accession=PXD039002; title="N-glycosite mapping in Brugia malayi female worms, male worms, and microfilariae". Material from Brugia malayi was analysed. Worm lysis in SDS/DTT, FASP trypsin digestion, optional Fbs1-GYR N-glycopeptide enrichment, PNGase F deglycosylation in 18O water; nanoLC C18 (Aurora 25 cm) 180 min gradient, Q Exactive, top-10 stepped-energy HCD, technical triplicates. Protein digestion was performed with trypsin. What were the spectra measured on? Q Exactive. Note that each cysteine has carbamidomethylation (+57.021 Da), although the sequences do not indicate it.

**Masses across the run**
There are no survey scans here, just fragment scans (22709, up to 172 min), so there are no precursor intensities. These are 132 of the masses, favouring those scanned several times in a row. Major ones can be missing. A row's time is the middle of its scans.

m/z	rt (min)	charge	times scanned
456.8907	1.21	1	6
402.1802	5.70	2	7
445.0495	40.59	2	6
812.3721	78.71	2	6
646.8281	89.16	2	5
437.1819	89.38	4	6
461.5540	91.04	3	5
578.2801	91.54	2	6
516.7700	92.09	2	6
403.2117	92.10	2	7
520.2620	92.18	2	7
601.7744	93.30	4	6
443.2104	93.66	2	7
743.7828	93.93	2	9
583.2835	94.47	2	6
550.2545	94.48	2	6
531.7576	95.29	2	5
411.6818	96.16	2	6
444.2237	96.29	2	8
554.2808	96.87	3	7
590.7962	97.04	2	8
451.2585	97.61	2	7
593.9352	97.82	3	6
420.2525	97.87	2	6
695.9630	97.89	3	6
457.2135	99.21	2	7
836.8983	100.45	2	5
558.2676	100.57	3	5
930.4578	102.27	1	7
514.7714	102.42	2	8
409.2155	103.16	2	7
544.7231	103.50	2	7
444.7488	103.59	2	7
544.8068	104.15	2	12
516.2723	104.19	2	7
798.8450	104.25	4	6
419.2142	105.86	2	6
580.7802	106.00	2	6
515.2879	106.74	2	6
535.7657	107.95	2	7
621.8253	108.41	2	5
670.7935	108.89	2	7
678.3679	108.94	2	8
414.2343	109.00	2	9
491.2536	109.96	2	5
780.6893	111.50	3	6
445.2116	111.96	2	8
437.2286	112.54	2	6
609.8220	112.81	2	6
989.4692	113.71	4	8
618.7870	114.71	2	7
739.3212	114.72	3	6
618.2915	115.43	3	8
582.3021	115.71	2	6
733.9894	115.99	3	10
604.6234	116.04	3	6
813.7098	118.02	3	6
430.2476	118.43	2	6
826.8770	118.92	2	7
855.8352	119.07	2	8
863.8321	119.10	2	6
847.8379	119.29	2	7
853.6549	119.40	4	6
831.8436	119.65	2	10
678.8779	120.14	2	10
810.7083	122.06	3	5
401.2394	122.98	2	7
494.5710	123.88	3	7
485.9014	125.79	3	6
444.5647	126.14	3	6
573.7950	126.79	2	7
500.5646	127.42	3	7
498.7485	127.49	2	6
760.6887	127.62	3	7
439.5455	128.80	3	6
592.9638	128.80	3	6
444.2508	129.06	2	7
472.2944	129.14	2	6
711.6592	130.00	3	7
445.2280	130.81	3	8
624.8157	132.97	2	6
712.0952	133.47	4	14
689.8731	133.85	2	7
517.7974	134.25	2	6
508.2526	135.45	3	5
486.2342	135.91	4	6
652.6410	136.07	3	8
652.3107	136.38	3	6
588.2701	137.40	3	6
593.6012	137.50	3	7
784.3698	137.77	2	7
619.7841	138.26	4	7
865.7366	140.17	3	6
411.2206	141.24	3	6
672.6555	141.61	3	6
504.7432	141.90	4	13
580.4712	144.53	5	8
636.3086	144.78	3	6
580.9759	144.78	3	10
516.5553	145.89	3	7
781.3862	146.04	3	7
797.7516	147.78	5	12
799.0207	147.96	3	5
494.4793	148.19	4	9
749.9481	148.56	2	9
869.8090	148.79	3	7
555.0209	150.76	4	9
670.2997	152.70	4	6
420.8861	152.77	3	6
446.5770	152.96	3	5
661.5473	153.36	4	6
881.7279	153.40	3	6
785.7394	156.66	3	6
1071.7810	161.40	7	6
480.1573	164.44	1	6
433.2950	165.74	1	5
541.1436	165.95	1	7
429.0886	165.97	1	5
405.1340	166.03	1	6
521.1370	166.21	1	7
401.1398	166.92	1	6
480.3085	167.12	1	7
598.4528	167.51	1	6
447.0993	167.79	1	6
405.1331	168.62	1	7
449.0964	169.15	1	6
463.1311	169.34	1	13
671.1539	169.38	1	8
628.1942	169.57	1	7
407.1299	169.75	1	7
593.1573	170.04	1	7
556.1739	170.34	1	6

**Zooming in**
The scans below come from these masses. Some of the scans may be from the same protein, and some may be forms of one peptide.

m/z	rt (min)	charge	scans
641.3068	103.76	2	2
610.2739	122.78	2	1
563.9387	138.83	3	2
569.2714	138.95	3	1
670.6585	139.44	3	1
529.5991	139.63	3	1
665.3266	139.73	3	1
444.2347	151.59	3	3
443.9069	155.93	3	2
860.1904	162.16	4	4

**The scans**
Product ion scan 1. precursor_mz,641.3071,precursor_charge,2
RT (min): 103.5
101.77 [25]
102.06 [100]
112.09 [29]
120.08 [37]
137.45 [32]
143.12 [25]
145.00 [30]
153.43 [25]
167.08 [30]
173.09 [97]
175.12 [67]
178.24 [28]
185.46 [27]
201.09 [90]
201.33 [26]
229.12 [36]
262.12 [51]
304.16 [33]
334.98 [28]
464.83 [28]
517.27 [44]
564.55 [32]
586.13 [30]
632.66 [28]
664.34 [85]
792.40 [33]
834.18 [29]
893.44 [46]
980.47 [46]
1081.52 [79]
Identified fragments:
m/z 102.06: E immonium
m/z 112.09: R-NH3 immonium
m/z 120.08: F immonium
m/z 173.09: a2
m/z 175.12: y1
m/z 201.09: b2
m/z 229.12: VE internal
m/z 262.12: FN internal
m/z 304.16: y2
m/z 517.27: y4
m/z 664.34: y5
m/z 792.40: y6
m/z 893.44: y7
m/z 980.47: y8
m/z 1081.52: y9
Peptide: AETSTQFNVER
Assignment confidence: high, 99%

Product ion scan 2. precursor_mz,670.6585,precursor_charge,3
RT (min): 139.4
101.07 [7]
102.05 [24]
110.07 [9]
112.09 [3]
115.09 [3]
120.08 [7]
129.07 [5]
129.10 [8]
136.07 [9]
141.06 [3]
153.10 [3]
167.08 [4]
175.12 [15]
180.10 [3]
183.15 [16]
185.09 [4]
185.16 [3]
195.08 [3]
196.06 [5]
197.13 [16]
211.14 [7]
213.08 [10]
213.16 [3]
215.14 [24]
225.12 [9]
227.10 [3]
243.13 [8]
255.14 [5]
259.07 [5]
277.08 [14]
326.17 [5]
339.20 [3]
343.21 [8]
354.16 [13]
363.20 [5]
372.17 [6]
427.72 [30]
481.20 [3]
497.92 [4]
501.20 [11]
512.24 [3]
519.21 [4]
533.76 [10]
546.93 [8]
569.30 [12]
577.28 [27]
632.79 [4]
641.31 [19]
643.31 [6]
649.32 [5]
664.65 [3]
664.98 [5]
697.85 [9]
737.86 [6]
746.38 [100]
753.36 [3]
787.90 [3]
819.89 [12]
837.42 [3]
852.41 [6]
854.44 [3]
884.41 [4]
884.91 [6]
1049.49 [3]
Identified fragments:
m/z 101.07: Q immonium
m/z 102.05: a1
m/z 112.09: R-NH3 immonium
m/z 167.08: SP-H2O internal
m/z 175.12: y1
m/z 183.15: PL-CO internal
m/z 185.09: SP internal
m/z 211.14: PL internal
m/z 213.08: PD internal
m/z 215.14: a2
m/z 225.12: b2-H2O
m/z 227.10: PE internal
m/z 243.13: b2
m/z 255.14: y2-NH3
m/z 259.07: EM[+15.9949]-H2O internal
m/z 277.08: EM[+15.9949] internal
m/z 339.20: PLQ internal
m/z 343.21: y3
m/z 354.16: b3-H2O
m/z 363.20: y6^2
m/z 372.17: b3
m/z 427.72: y7^2
m/z 501.20: b4-H2O
m/z 512.24: ERPE internal
m/z 519.21: b4
m/z 533.76: y9^2
m/z 546.93: y14^3
m/z 569.30: y5
m/z 577.28: y10^2
m/z 632.79: y11-NH3^2
m/z 641.31: y11^2
m/z 649.32: precursor-CH4SO^3
m/z 664.65: precursor-H2O^3
m/z 664.98: precursor-NH3^3
m/z 697.85: y12^2
m/z 737.86: y13-NH3^2
m/z 746.38: y13^2
m/z 787.90: y14-CH4SO^2
m/z 819.89: y14^2
m/z 837.42: y7-NH3
m/z 852.41: y15-CH4SO^2
m/z 854.44: y7
m/z 884.41: y15^2
m/z 884.91: y15^2 13C
m/z 1049.49: y9-NH3
Peptide: ELEM[+15.9949]PLQSPDERPEAPR
Assignment confidence: high, 99%

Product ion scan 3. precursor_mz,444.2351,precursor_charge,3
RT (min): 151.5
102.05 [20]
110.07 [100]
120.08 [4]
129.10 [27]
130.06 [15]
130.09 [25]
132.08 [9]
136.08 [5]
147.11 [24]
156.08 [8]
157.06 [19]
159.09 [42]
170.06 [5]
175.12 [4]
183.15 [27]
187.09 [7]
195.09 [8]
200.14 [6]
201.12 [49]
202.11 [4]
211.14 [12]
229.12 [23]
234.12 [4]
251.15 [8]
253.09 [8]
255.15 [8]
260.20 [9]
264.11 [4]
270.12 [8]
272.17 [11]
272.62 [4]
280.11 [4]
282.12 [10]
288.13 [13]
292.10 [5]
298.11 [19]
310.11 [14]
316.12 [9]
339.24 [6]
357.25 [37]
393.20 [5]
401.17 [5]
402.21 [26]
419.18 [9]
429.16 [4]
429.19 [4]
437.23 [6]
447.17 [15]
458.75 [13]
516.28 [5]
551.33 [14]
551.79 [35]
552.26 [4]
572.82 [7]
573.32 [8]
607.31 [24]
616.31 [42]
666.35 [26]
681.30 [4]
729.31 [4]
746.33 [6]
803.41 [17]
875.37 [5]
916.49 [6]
Identified fragments:
m/z 102.05: E immonium
m/z 110.07: H immonium
m/z 129.10: y1-H2O
m/z 130.09: y1-NH3
m/z 147.11: y1
m/z 159.09: W immonium
m/z 183.15: PL-CO internal
m/z 195.09: GH internal
m/z 201.12: a2
m/z 211.14: PL internal
m/z 229.12: b2
m/z 251.15: LH internal
m/z 253.09: HN[+0.9840] internal
m/z 260.20: y2
m/z 310.11: HN[+0.9840]G internal
m/z 339.24: y3-H2O
m/z 357.25: y3
m/z 402.21: y7^2
m/z 437.23: WLH internal
m/z 447.17: HN[+0.9840]GH internal
m/z 458.75: y8^2
m/z 551.33: y5
m/z 551.79: y9^2
m/z 552.26: WLHN[+0.9840] internal
m/z 607.31: y10-H2O^2
m/z 616.31: y10^2
m/z 666.35: y6
m/z 803.41: y7
m/z 916.49: y8
Peptide: VEWLHN[+0.9840]GHPLK
Assignment confidence: high, 99%

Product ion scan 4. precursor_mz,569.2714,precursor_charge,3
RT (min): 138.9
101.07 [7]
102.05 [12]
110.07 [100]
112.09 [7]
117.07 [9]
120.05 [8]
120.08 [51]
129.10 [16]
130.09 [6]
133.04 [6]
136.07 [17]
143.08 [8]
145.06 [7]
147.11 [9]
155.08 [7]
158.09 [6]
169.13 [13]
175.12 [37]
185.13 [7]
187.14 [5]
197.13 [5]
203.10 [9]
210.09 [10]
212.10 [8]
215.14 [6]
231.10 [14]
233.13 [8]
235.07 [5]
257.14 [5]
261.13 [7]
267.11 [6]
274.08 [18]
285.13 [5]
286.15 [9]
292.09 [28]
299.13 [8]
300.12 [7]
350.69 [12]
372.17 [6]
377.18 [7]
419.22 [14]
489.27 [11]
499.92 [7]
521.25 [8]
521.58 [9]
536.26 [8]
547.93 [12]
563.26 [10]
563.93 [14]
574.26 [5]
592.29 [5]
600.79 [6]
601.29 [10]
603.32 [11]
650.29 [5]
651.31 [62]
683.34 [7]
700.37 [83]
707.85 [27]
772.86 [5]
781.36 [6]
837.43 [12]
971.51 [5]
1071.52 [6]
Identified fragments:
m/z 101.07: Q immonium
m/z 102.05: E immonium
m/z 110.07: H immonium
m/z 112.09: R-NH3 immonium
m/z 117.07: a2
m/z 120.08: F immonium
m/z 145.06: b2
m/z 158.09: y1-NH3
m/z 175.12: y1
m/z 187.14: IT-CO internal
m/z 197.13: IT-H2O internal
m/z 203.10: TE-CO internal
m/z 212.10: PN internal
m/z 215.14: IT internal
m/z 231.10: TE internal
m/z 233.13: M[+15.9949]I-CO internal
m/z 235.07: SM[+15.9949] internal
m/z 257.14: FH-CO internal
m/z 261.13: M[+15.9949]I internal
m/z 274.08: b3-H2O
m/z 285.13: FH internal
m/z 286.15: y2-NH3
m/z 292.09: b3
m/z 299.13: PNS internal
m/z 350.69: y6^2
m/z 372.17: SFH internal
m/z 419.22: y7^2
m/z 489.27: y4
m/z 521.25: y13^3
m/z 521.58: y13^3 13C
m/z 536.26: y9^2
m/z 547.93: precursor-CH4SO^3
m/z 563.26: precursor-H2O^3
m/z 600.79: y10^2
m/z 603.32: y5
m/z 651.31: y11^2
m/z 683.34: y6-NH3
m/z 700.37: y6
m/z 707.85: y12^2
m/z 772.86: y13-NH3^2
m/z 781.36: y13^2
m/z 837.43: y7
m/z 1071.52: y9
Peptide: GSM[+15.9949]ITESFHPNSVQR
Assignment confidence: high, 99%

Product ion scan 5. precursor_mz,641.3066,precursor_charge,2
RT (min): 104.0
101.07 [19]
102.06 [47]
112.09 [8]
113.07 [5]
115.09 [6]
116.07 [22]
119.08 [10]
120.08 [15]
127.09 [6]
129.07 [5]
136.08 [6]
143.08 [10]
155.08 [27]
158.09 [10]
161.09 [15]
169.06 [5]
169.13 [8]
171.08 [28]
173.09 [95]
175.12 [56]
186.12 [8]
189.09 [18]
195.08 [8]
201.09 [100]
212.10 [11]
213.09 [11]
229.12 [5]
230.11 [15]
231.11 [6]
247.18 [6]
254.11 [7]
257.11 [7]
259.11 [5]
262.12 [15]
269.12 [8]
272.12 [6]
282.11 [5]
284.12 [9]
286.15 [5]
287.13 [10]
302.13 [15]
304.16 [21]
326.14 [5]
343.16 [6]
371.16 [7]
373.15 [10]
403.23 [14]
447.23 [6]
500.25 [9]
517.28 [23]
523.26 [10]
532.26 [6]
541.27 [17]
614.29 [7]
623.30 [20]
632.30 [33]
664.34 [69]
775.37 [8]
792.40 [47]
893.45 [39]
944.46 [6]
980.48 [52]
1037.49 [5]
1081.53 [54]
The same precursor as scan 1. Shared peaks include scan 1's y1, y2, y4, y5, y6, y7, y8 and y9.
Identified fragments:
m/z 101.07: Q immonium
m/z 102.06: E immonium
m/z 112.09: R-NH3 immonium
m/z 120.08: F immonium
m/z 158.09: y1-NH3
m/z 161.09: TS-CO internal
m/z 171.08: TS-H2O internal
m/z 173.09: a2
m/z 175.12: y1
m/z 189.09: TS internal
m/z 201.09: b2
m/z 212.10: TQ-H2O internal
m/z 229.12: VE internal
m/z 230.11: TQ internal
m/z 262.12: FN internal
m/z 284.12: b3-H2O
m/z 286.15: y2-H2O
m/z 287.13: y2-NH3
m/z 302.13: b3
m/z 304.16: y2
m/z 343.16: NVE internal
m/z 371.16: b4-H2O
m/z 403.23: y3
m/z 447.23: y7^2
m/z 500.25: y4-NH3
m/z 517.28: y4
m/z 532.26: y9-H2O^2
m/z 541.27: y9^2
m/z 632.30: precursor-H2O^2
m/z 664.34: y5
m/z 775.37: y6-NH3
m/z 792.40: y6
m/z 893.45: y7
m/z 980.48: y8
m/z 1081.53: y9
Peptide: AETSTQFNVER
Assignment confidence: high, 99%

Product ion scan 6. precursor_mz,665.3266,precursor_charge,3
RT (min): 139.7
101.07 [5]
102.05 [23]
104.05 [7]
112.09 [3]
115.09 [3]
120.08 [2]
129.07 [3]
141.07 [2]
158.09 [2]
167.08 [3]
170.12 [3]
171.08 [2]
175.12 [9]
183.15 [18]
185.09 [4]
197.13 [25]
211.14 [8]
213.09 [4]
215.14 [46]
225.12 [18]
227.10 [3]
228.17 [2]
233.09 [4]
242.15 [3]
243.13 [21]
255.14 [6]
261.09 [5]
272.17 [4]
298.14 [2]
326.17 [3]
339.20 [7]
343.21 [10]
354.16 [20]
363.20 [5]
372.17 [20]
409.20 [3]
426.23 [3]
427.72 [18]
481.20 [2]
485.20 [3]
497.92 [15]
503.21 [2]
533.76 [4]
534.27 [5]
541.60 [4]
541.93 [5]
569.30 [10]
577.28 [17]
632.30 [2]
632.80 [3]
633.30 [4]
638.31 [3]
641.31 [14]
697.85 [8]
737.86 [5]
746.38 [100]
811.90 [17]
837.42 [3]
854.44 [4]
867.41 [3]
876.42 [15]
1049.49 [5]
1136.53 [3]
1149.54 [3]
Relative to scan 2, the neutral mass is about 16.00 Da lighter. Recurring here: that scan's y6^2, y7, y7^2, y9^2, y10^2, y11^2, y12^2 and y13^2. Shifted by that mass, divided by the ion's charge: that scan's b4 to 503.21, y14^2 to 811.90, y14^3 to 541.60, y15^2 to 876.42.
Identified fragments:
m/z 101.07: Q immonium
m/z 102.05: a1
m/z 104.05: M immonium
m/z 112.09: R-NH3 immonium
m/z 158.09: y1-NH3
m/z 167.08: SP-H2O internal
m/z 175.12: y1
m/z 183.15: PL-CO internal
m/z 185.09: SP internal
m/z 211.14: PL internal
m/z 213.09: PD internal
m/z 215.14: a2
m/z 225.12: b2-H2O
m/z 227.10: PE internal
m/z 233.09: EM-CO internal
m/z 242.15: LQ internal
m/z 243.13: b2
m/z 255.14: y2-NH3
m/z 261.09: EM internal
m/z 272.17: y2
m/z 298.14: PEA internal
m/z 339.20: PLQ internal
m/z 343.21: y3
m/z 354.16: b3-H2O
m/z 363.20: y6^2
m/z 372.17: b3
m/z 426.23: PLQS internal
m/z 427.72: y7^2
m/z 485.20: b4-H2O
m/z 503.21: b4
m/z 533.76: y9^2
m/z 534.27: y9^2 13C
m/z 541.60: y14^3
m/z 541.93: y14^3 13C
m/z 569.30: y5
m/z 577.28: y10^2
m/z 632.30: y11-H2O^2
m/z 632.80: y11-NH3^2
m/z 633.30: y11-NH3^2 13C
m/z 638.31: PLQSPD internal
m/z 641.31: y11^2
m/z 697.85: y12^2
m/z 737.86: y13-NH3^2
m/z 746.38: y13^2
m/z 811.90: y14^2
m/z 837.42: y7-NH3
m/z 854.44: y7
m/z 867.41: y15-H2O^2
m/z 876.42: y15^2
m/z 1049.49: y9-NH3
m/z 1136.53: y10-NH3
Peptide: ELEMPLQSPDERPEAPR
Assignment confidence: high, 99%

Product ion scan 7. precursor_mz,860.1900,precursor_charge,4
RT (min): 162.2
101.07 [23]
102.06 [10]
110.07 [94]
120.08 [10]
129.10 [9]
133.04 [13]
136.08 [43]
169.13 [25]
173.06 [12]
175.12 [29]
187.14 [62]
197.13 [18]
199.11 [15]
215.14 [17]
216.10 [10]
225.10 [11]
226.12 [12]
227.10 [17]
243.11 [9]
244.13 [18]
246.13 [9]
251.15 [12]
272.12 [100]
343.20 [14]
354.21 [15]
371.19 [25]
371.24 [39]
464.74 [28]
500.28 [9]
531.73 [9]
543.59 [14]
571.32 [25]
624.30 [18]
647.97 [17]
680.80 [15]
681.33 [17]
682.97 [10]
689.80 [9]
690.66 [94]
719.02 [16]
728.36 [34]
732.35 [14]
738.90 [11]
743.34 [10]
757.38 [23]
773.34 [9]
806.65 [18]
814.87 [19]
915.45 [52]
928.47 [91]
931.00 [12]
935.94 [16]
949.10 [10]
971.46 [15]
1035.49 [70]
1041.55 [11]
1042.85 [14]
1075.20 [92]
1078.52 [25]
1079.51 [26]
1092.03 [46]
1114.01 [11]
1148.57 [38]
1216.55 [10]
Identified fragments:
m/z 101.07: Q immonium
m/z 102.06: E immonium
m/z 110.07: H immonium
m/z 129.10: y1-H2O
m/z 187.14: a2
m/z 197.13: b2-H2O
m/z 215.14: b2
m/z 343.20: QTL internal
m/z 464.74: y8^2
m/z 732.35: y6
m/z 806.65: y28^4
m/z 928.47: y8
m/z 1041.55: y9
m/z 1042.85: y27^3
m/z 1075.20: y28^3
m/z 1078.52: b19^2
Peptide: TLPPQMDNIHESQTLHLEAQILPVDDNQLK
Assignment confidence: low, 60%
Could also be: another sequence or form (low, 40%)

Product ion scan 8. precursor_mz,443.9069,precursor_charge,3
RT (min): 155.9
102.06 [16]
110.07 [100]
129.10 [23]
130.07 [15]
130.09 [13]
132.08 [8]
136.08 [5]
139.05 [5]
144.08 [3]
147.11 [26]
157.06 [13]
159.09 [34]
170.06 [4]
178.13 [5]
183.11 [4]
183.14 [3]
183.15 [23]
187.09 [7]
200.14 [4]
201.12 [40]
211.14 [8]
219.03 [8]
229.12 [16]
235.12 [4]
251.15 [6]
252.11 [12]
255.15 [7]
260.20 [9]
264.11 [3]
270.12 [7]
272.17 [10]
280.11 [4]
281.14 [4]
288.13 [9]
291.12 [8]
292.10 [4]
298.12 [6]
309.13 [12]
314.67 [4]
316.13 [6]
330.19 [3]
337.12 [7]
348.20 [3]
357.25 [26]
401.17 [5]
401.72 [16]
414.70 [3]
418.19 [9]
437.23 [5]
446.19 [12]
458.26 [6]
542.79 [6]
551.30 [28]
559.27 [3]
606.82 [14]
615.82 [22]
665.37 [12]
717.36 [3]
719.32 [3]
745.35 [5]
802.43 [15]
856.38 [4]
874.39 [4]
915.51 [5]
Against scan 3, the neutral mass is about 0.98 Da lighter. The peaks in common include scan 3's b2, y1, y2 and y3. Shifted by that mass, divided by the ion's charge: that scan's y6 to 665.37, y7 to 802.43, y7^2 to 401.72, y8 to 915.51, y8^2 to 458.26.
Identified fragments:
m/z 102.06: E immonium
m/z 110.07: H immonium
m/z 129.10: y1-H2O
m/z 130.09: y1-NH3
m/z 147.11: y1
m/z 159.09: W immonium
m/z 183.15: PL-CO internal
m/z 201.12: a2
m/z 211.14: PL internal
m/z 229.12: b2
m/z 235.12: HP internal
m/z 251.15: LH internal
m/z 252.11: HN internal
m/z 260.20: y2
m/z 288.13: EW-CO internal
m/z 298.12: EW-H2O internal
m/z 309.13: HNG internal
m/z 316.13: EW internal
m/z 348.20: HPL internal
m/z 357.25: y3
m/z 401.72: y7^2
m/z 437.23: WLH internal
m/z 446.19: HNGH internal
m/z 458.26: y8^2
m/z 542.79: y9-NH3^2
m/z 551.30: y9^2
m/z 606.82: y10-H2O^2
m/z 615.82: y10^2
m/z 665.37: y6
m/z 802.43: y7
m/z 915.51: y8
Peptide: VEWLHNGHPLK
Assignment confidence: high, 99%

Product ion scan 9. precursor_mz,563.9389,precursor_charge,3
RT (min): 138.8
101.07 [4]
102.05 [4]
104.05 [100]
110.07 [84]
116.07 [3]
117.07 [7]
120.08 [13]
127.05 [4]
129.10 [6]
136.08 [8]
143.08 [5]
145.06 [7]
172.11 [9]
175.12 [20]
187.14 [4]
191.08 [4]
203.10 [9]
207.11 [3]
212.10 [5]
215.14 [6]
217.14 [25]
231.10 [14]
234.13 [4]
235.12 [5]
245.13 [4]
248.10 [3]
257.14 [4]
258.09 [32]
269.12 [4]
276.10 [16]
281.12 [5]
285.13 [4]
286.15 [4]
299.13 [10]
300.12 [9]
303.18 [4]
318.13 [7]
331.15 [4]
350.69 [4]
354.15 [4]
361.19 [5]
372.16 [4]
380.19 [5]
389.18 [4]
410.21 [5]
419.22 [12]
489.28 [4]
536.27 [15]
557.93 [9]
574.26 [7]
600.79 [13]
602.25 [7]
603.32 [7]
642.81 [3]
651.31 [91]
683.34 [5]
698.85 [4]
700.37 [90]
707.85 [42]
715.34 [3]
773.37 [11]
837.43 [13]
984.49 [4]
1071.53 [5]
Against scan 4, this peptide measures about 16.00 Da lighter. Shared peaks include that scan's y6^2, y7, y7^2, y9, y9^2, y10^2, y11^2 and y12^2. Moved by the same mass, divided by the ion's charge: scan 4's b3 to 276.10, y13^2 to 773.37.
Identified fragments:
m/z 101.07: Q immonium
m/z 102.05: E immonium
m/z 104.05: M immonium
m/z 110.07: H immonium
m/z 117.07: a2
m/z 120.08: F immonium
m/z 127.05: b2-H2O
m/z 145.06: b2
m/z 175.12: y1
m/z 187.14: IT-CO internal
m/z 203.10: TE-CO internal
m/z 212.10: PN internal
m/z 215.14: IT internal
m/z 217.14: MI-CO internal
m/z 231.10: TE internal
m/z 235.12: HP internal
m/z 245.13: MI internal
m/z 248.10: a3
m/z 257.14: FH-CO internal
m/z 258.09: b3-H2O
m/z 276.10: b3
m/z 281.12: PNS-H2O internal
m/z 285.13: FH internal
m/z 286.15: y2-NH3
m/z 299.13: PNS internal
m/z 300.12: TES-H2O internal
m/z 303.18: y2
m/z 318.13: TES internal
m/z 350.69: y6^2
m/z 354.15: SFH-H2O internal
m/z 361.19: a4
m/z 372.16: SFH internal
m/z 389.18: b4
m/z 410.21: y7-H2O^2
m/z 419.22: y7^2
m/z 489.28: y4
m/z 536.27: y9^2
m/z 557.93: precursor-H2O^3
m/z 600.79: y10^2
m/z 603.32: y5
m/z 651.31: y11^2
m/z 683.34: y6-NH3
m/z 698.85: y12-H2O^2
m/z 700.37: y6
m/z 707.85: y12^2
m/z 773.37: y13^2
m/z 837.43: y7
m/z 984.49: y8
m/z 1071.53: y9
Peptide: GSMITESFHPNSVQR
Assignment confidence: high, 99%

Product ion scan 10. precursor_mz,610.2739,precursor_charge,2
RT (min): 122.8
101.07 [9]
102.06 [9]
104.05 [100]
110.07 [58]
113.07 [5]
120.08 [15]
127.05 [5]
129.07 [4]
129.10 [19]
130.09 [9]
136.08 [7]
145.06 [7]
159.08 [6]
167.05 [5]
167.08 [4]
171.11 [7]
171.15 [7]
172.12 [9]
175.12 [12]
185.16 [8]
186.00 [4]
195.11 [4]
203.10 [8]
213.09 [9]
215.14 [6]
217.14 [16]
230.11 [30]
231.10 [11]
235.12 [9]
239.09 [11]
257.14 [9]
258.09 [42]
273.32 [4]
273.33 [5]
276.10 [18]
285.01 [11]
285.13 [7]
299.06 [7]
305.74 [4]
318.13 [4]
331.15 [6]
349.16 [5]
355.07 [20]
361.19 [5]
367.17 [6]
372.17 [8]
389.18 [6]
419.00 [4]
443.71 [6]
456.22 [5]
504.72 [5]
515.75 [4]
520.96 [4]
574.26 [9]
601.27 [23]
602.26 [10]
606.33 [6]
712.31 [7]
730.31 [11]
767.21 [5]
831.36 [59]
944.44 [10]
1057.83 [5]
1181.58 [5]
Compared with scan 9, this peptide measures about 470.26 Da lighter. Shared peaks include scan 9's b2, b3 and b4. Moved by the same mass: scan 9's y6 to 230.11 (y2 here), y7 to 367.17 (y3 here), y9 to 601.27 (y5 here).
Identified fragments:
m/z 102.06: E immonium
m/z 104.05: M immonium
m/z 110.07: H immonium
m/z 120.08: F immonium
m/z 127.05: b2-H2O
m/z 145.06: b2
m/z 203.10: TE-CO internal
m/z 213.09: y2-NH3
m/z 215.14: IT internal
m/z 230.11: y2
m/z 231.10: TE internal
m/z 235.12: HP internal
m/z 257.14: FH-CO internal
m/z 258.09: b3-H2O
m/z 276.10: b3
m/z 285.13: FH internal
m/z 318.13: TES internal
m/z 349.16: y3-H2O
m/z 367.17: y3
m/z 372.17: SFH internal
m/z 389.18: b4
m/z 601.27: y5
m/z 712.31: y6-H2O
m/z 730.31: y6
m/z 831.36: y7
m/z 944.44: y8
Peptide: GSMITESFHPN
Assignment confidence: high, 99%

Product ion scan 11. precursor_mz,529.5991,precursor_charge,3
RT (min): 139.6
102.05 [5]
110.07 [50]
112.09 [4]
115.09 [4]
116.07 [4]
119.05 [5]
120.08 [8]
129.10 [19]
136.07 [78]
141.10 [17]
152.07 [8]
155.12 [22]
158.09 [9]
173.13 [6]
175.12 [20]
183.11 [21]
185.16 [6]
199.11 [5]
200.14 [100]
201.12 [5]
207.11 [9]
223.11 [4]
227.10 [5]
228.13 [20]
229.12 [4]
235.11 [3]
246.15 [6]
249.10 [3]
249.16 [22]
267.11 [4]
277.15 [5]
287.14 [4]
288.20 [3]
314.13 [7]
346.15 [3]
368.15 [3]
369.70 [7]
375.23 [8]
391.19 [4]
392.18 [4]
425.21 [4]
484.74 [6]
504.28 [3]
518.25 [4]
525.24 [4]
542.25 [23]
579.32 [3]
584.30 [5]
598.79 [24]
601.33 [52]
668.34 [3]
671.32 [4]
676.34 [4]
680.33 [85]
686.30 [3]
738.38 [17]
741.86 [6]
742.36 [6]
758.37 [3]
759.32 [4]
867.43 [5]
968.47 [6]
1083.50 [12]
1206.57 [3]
Identified fragments:
m/z 102.05: E immonium
m/z 110.07: H immonium
m/z 112.09: R-NH3 immonium
m/z 136.07: Y immonium
m/z 158.09: y1-NH3
m/z 173.13: SL-CO internal
m/z 175.12: y1
m/z 183.11: SL-H2O internal
m/z 199.11: PE-CO internal
m/z 200.14: a2
m/z 201.12: SL internal
m/z 227.10: PE internal
m/z 228.13: b2
m/z 229.12: LD internal
m/z 249.10: EH-H2O internal
m/z 249.16: IY-CO internal
m/z 267.11: EH internal
m/z 277.15: IY internal
m/z 288.20: y2
m/z 314.13: PES internal
m/z 368.15: TEH internal
m/z 369.70: y6^2
m/z 375.23: y3
m/z 391.19: b3
m/z 392.18: YLD internal
m/z 425.21: y7-H2O^2
m/z 484.74: y8^2
m/z 504.28: b4
m/z 542.25: b9^2
m/z 584.30: y5-NH3
m/z 598.79: y10^2
m/z 601.33: y5
m/z 671.32: y11-H2O^2
m/z 680.33: y11^2
m/z 738.38: y6
m/z 867.43: y7
m/z 968.47: y8
m/z 1083.50: b9
Peptide: NIYLDTEHPESLR
Assignment confidence: high, 99%

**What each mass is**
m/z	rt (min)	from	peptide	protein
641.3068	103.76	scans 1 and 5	AETSTQFNVER	Bma-ketn-1
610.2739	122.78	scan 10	GSMITESFHPN	Bma-ketn-1
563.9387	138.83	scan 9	GSMITESFHPNSVQR	Bma-ketn-1
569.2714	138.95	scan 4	GSM[+15.9949]ITESFHPNSVQR	Bma-ketn-1
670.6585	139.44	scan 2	ELEM[+15.9949]PLQSPDERPEAPR	Bma-ketn-1
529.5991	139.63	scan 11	NIYLDTEHPESLR	Bma-ketn-1
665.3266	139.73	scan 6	ELEMPLQSPDERPEAPR	Bma-ketn-1
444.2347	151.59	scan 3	VEWLHN[+0.9840]GHPLK	Bma-ketn-1
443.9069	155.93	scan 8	VEWLHNGHPLK	Bma-ketn-1
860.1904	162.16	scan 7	TLPPQMDNIHESQTLHLEAQILPVDDNQLK (uncertain)	Bma-ketn-1, if the peptide is right

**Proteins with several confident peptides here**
- Scans 1, 2, 3, 4, 5, 6, 8, 9, 10 and 11: 6 peptides of Prion-like-, putative (Bma-ketn-1, A0A4E9FQM8). These scans cover residues 1765-1779, 1782-1798, 1836-1846, 1886-1896 and 1899-1911 of its 4897 residues. Scan 7 may belong here too.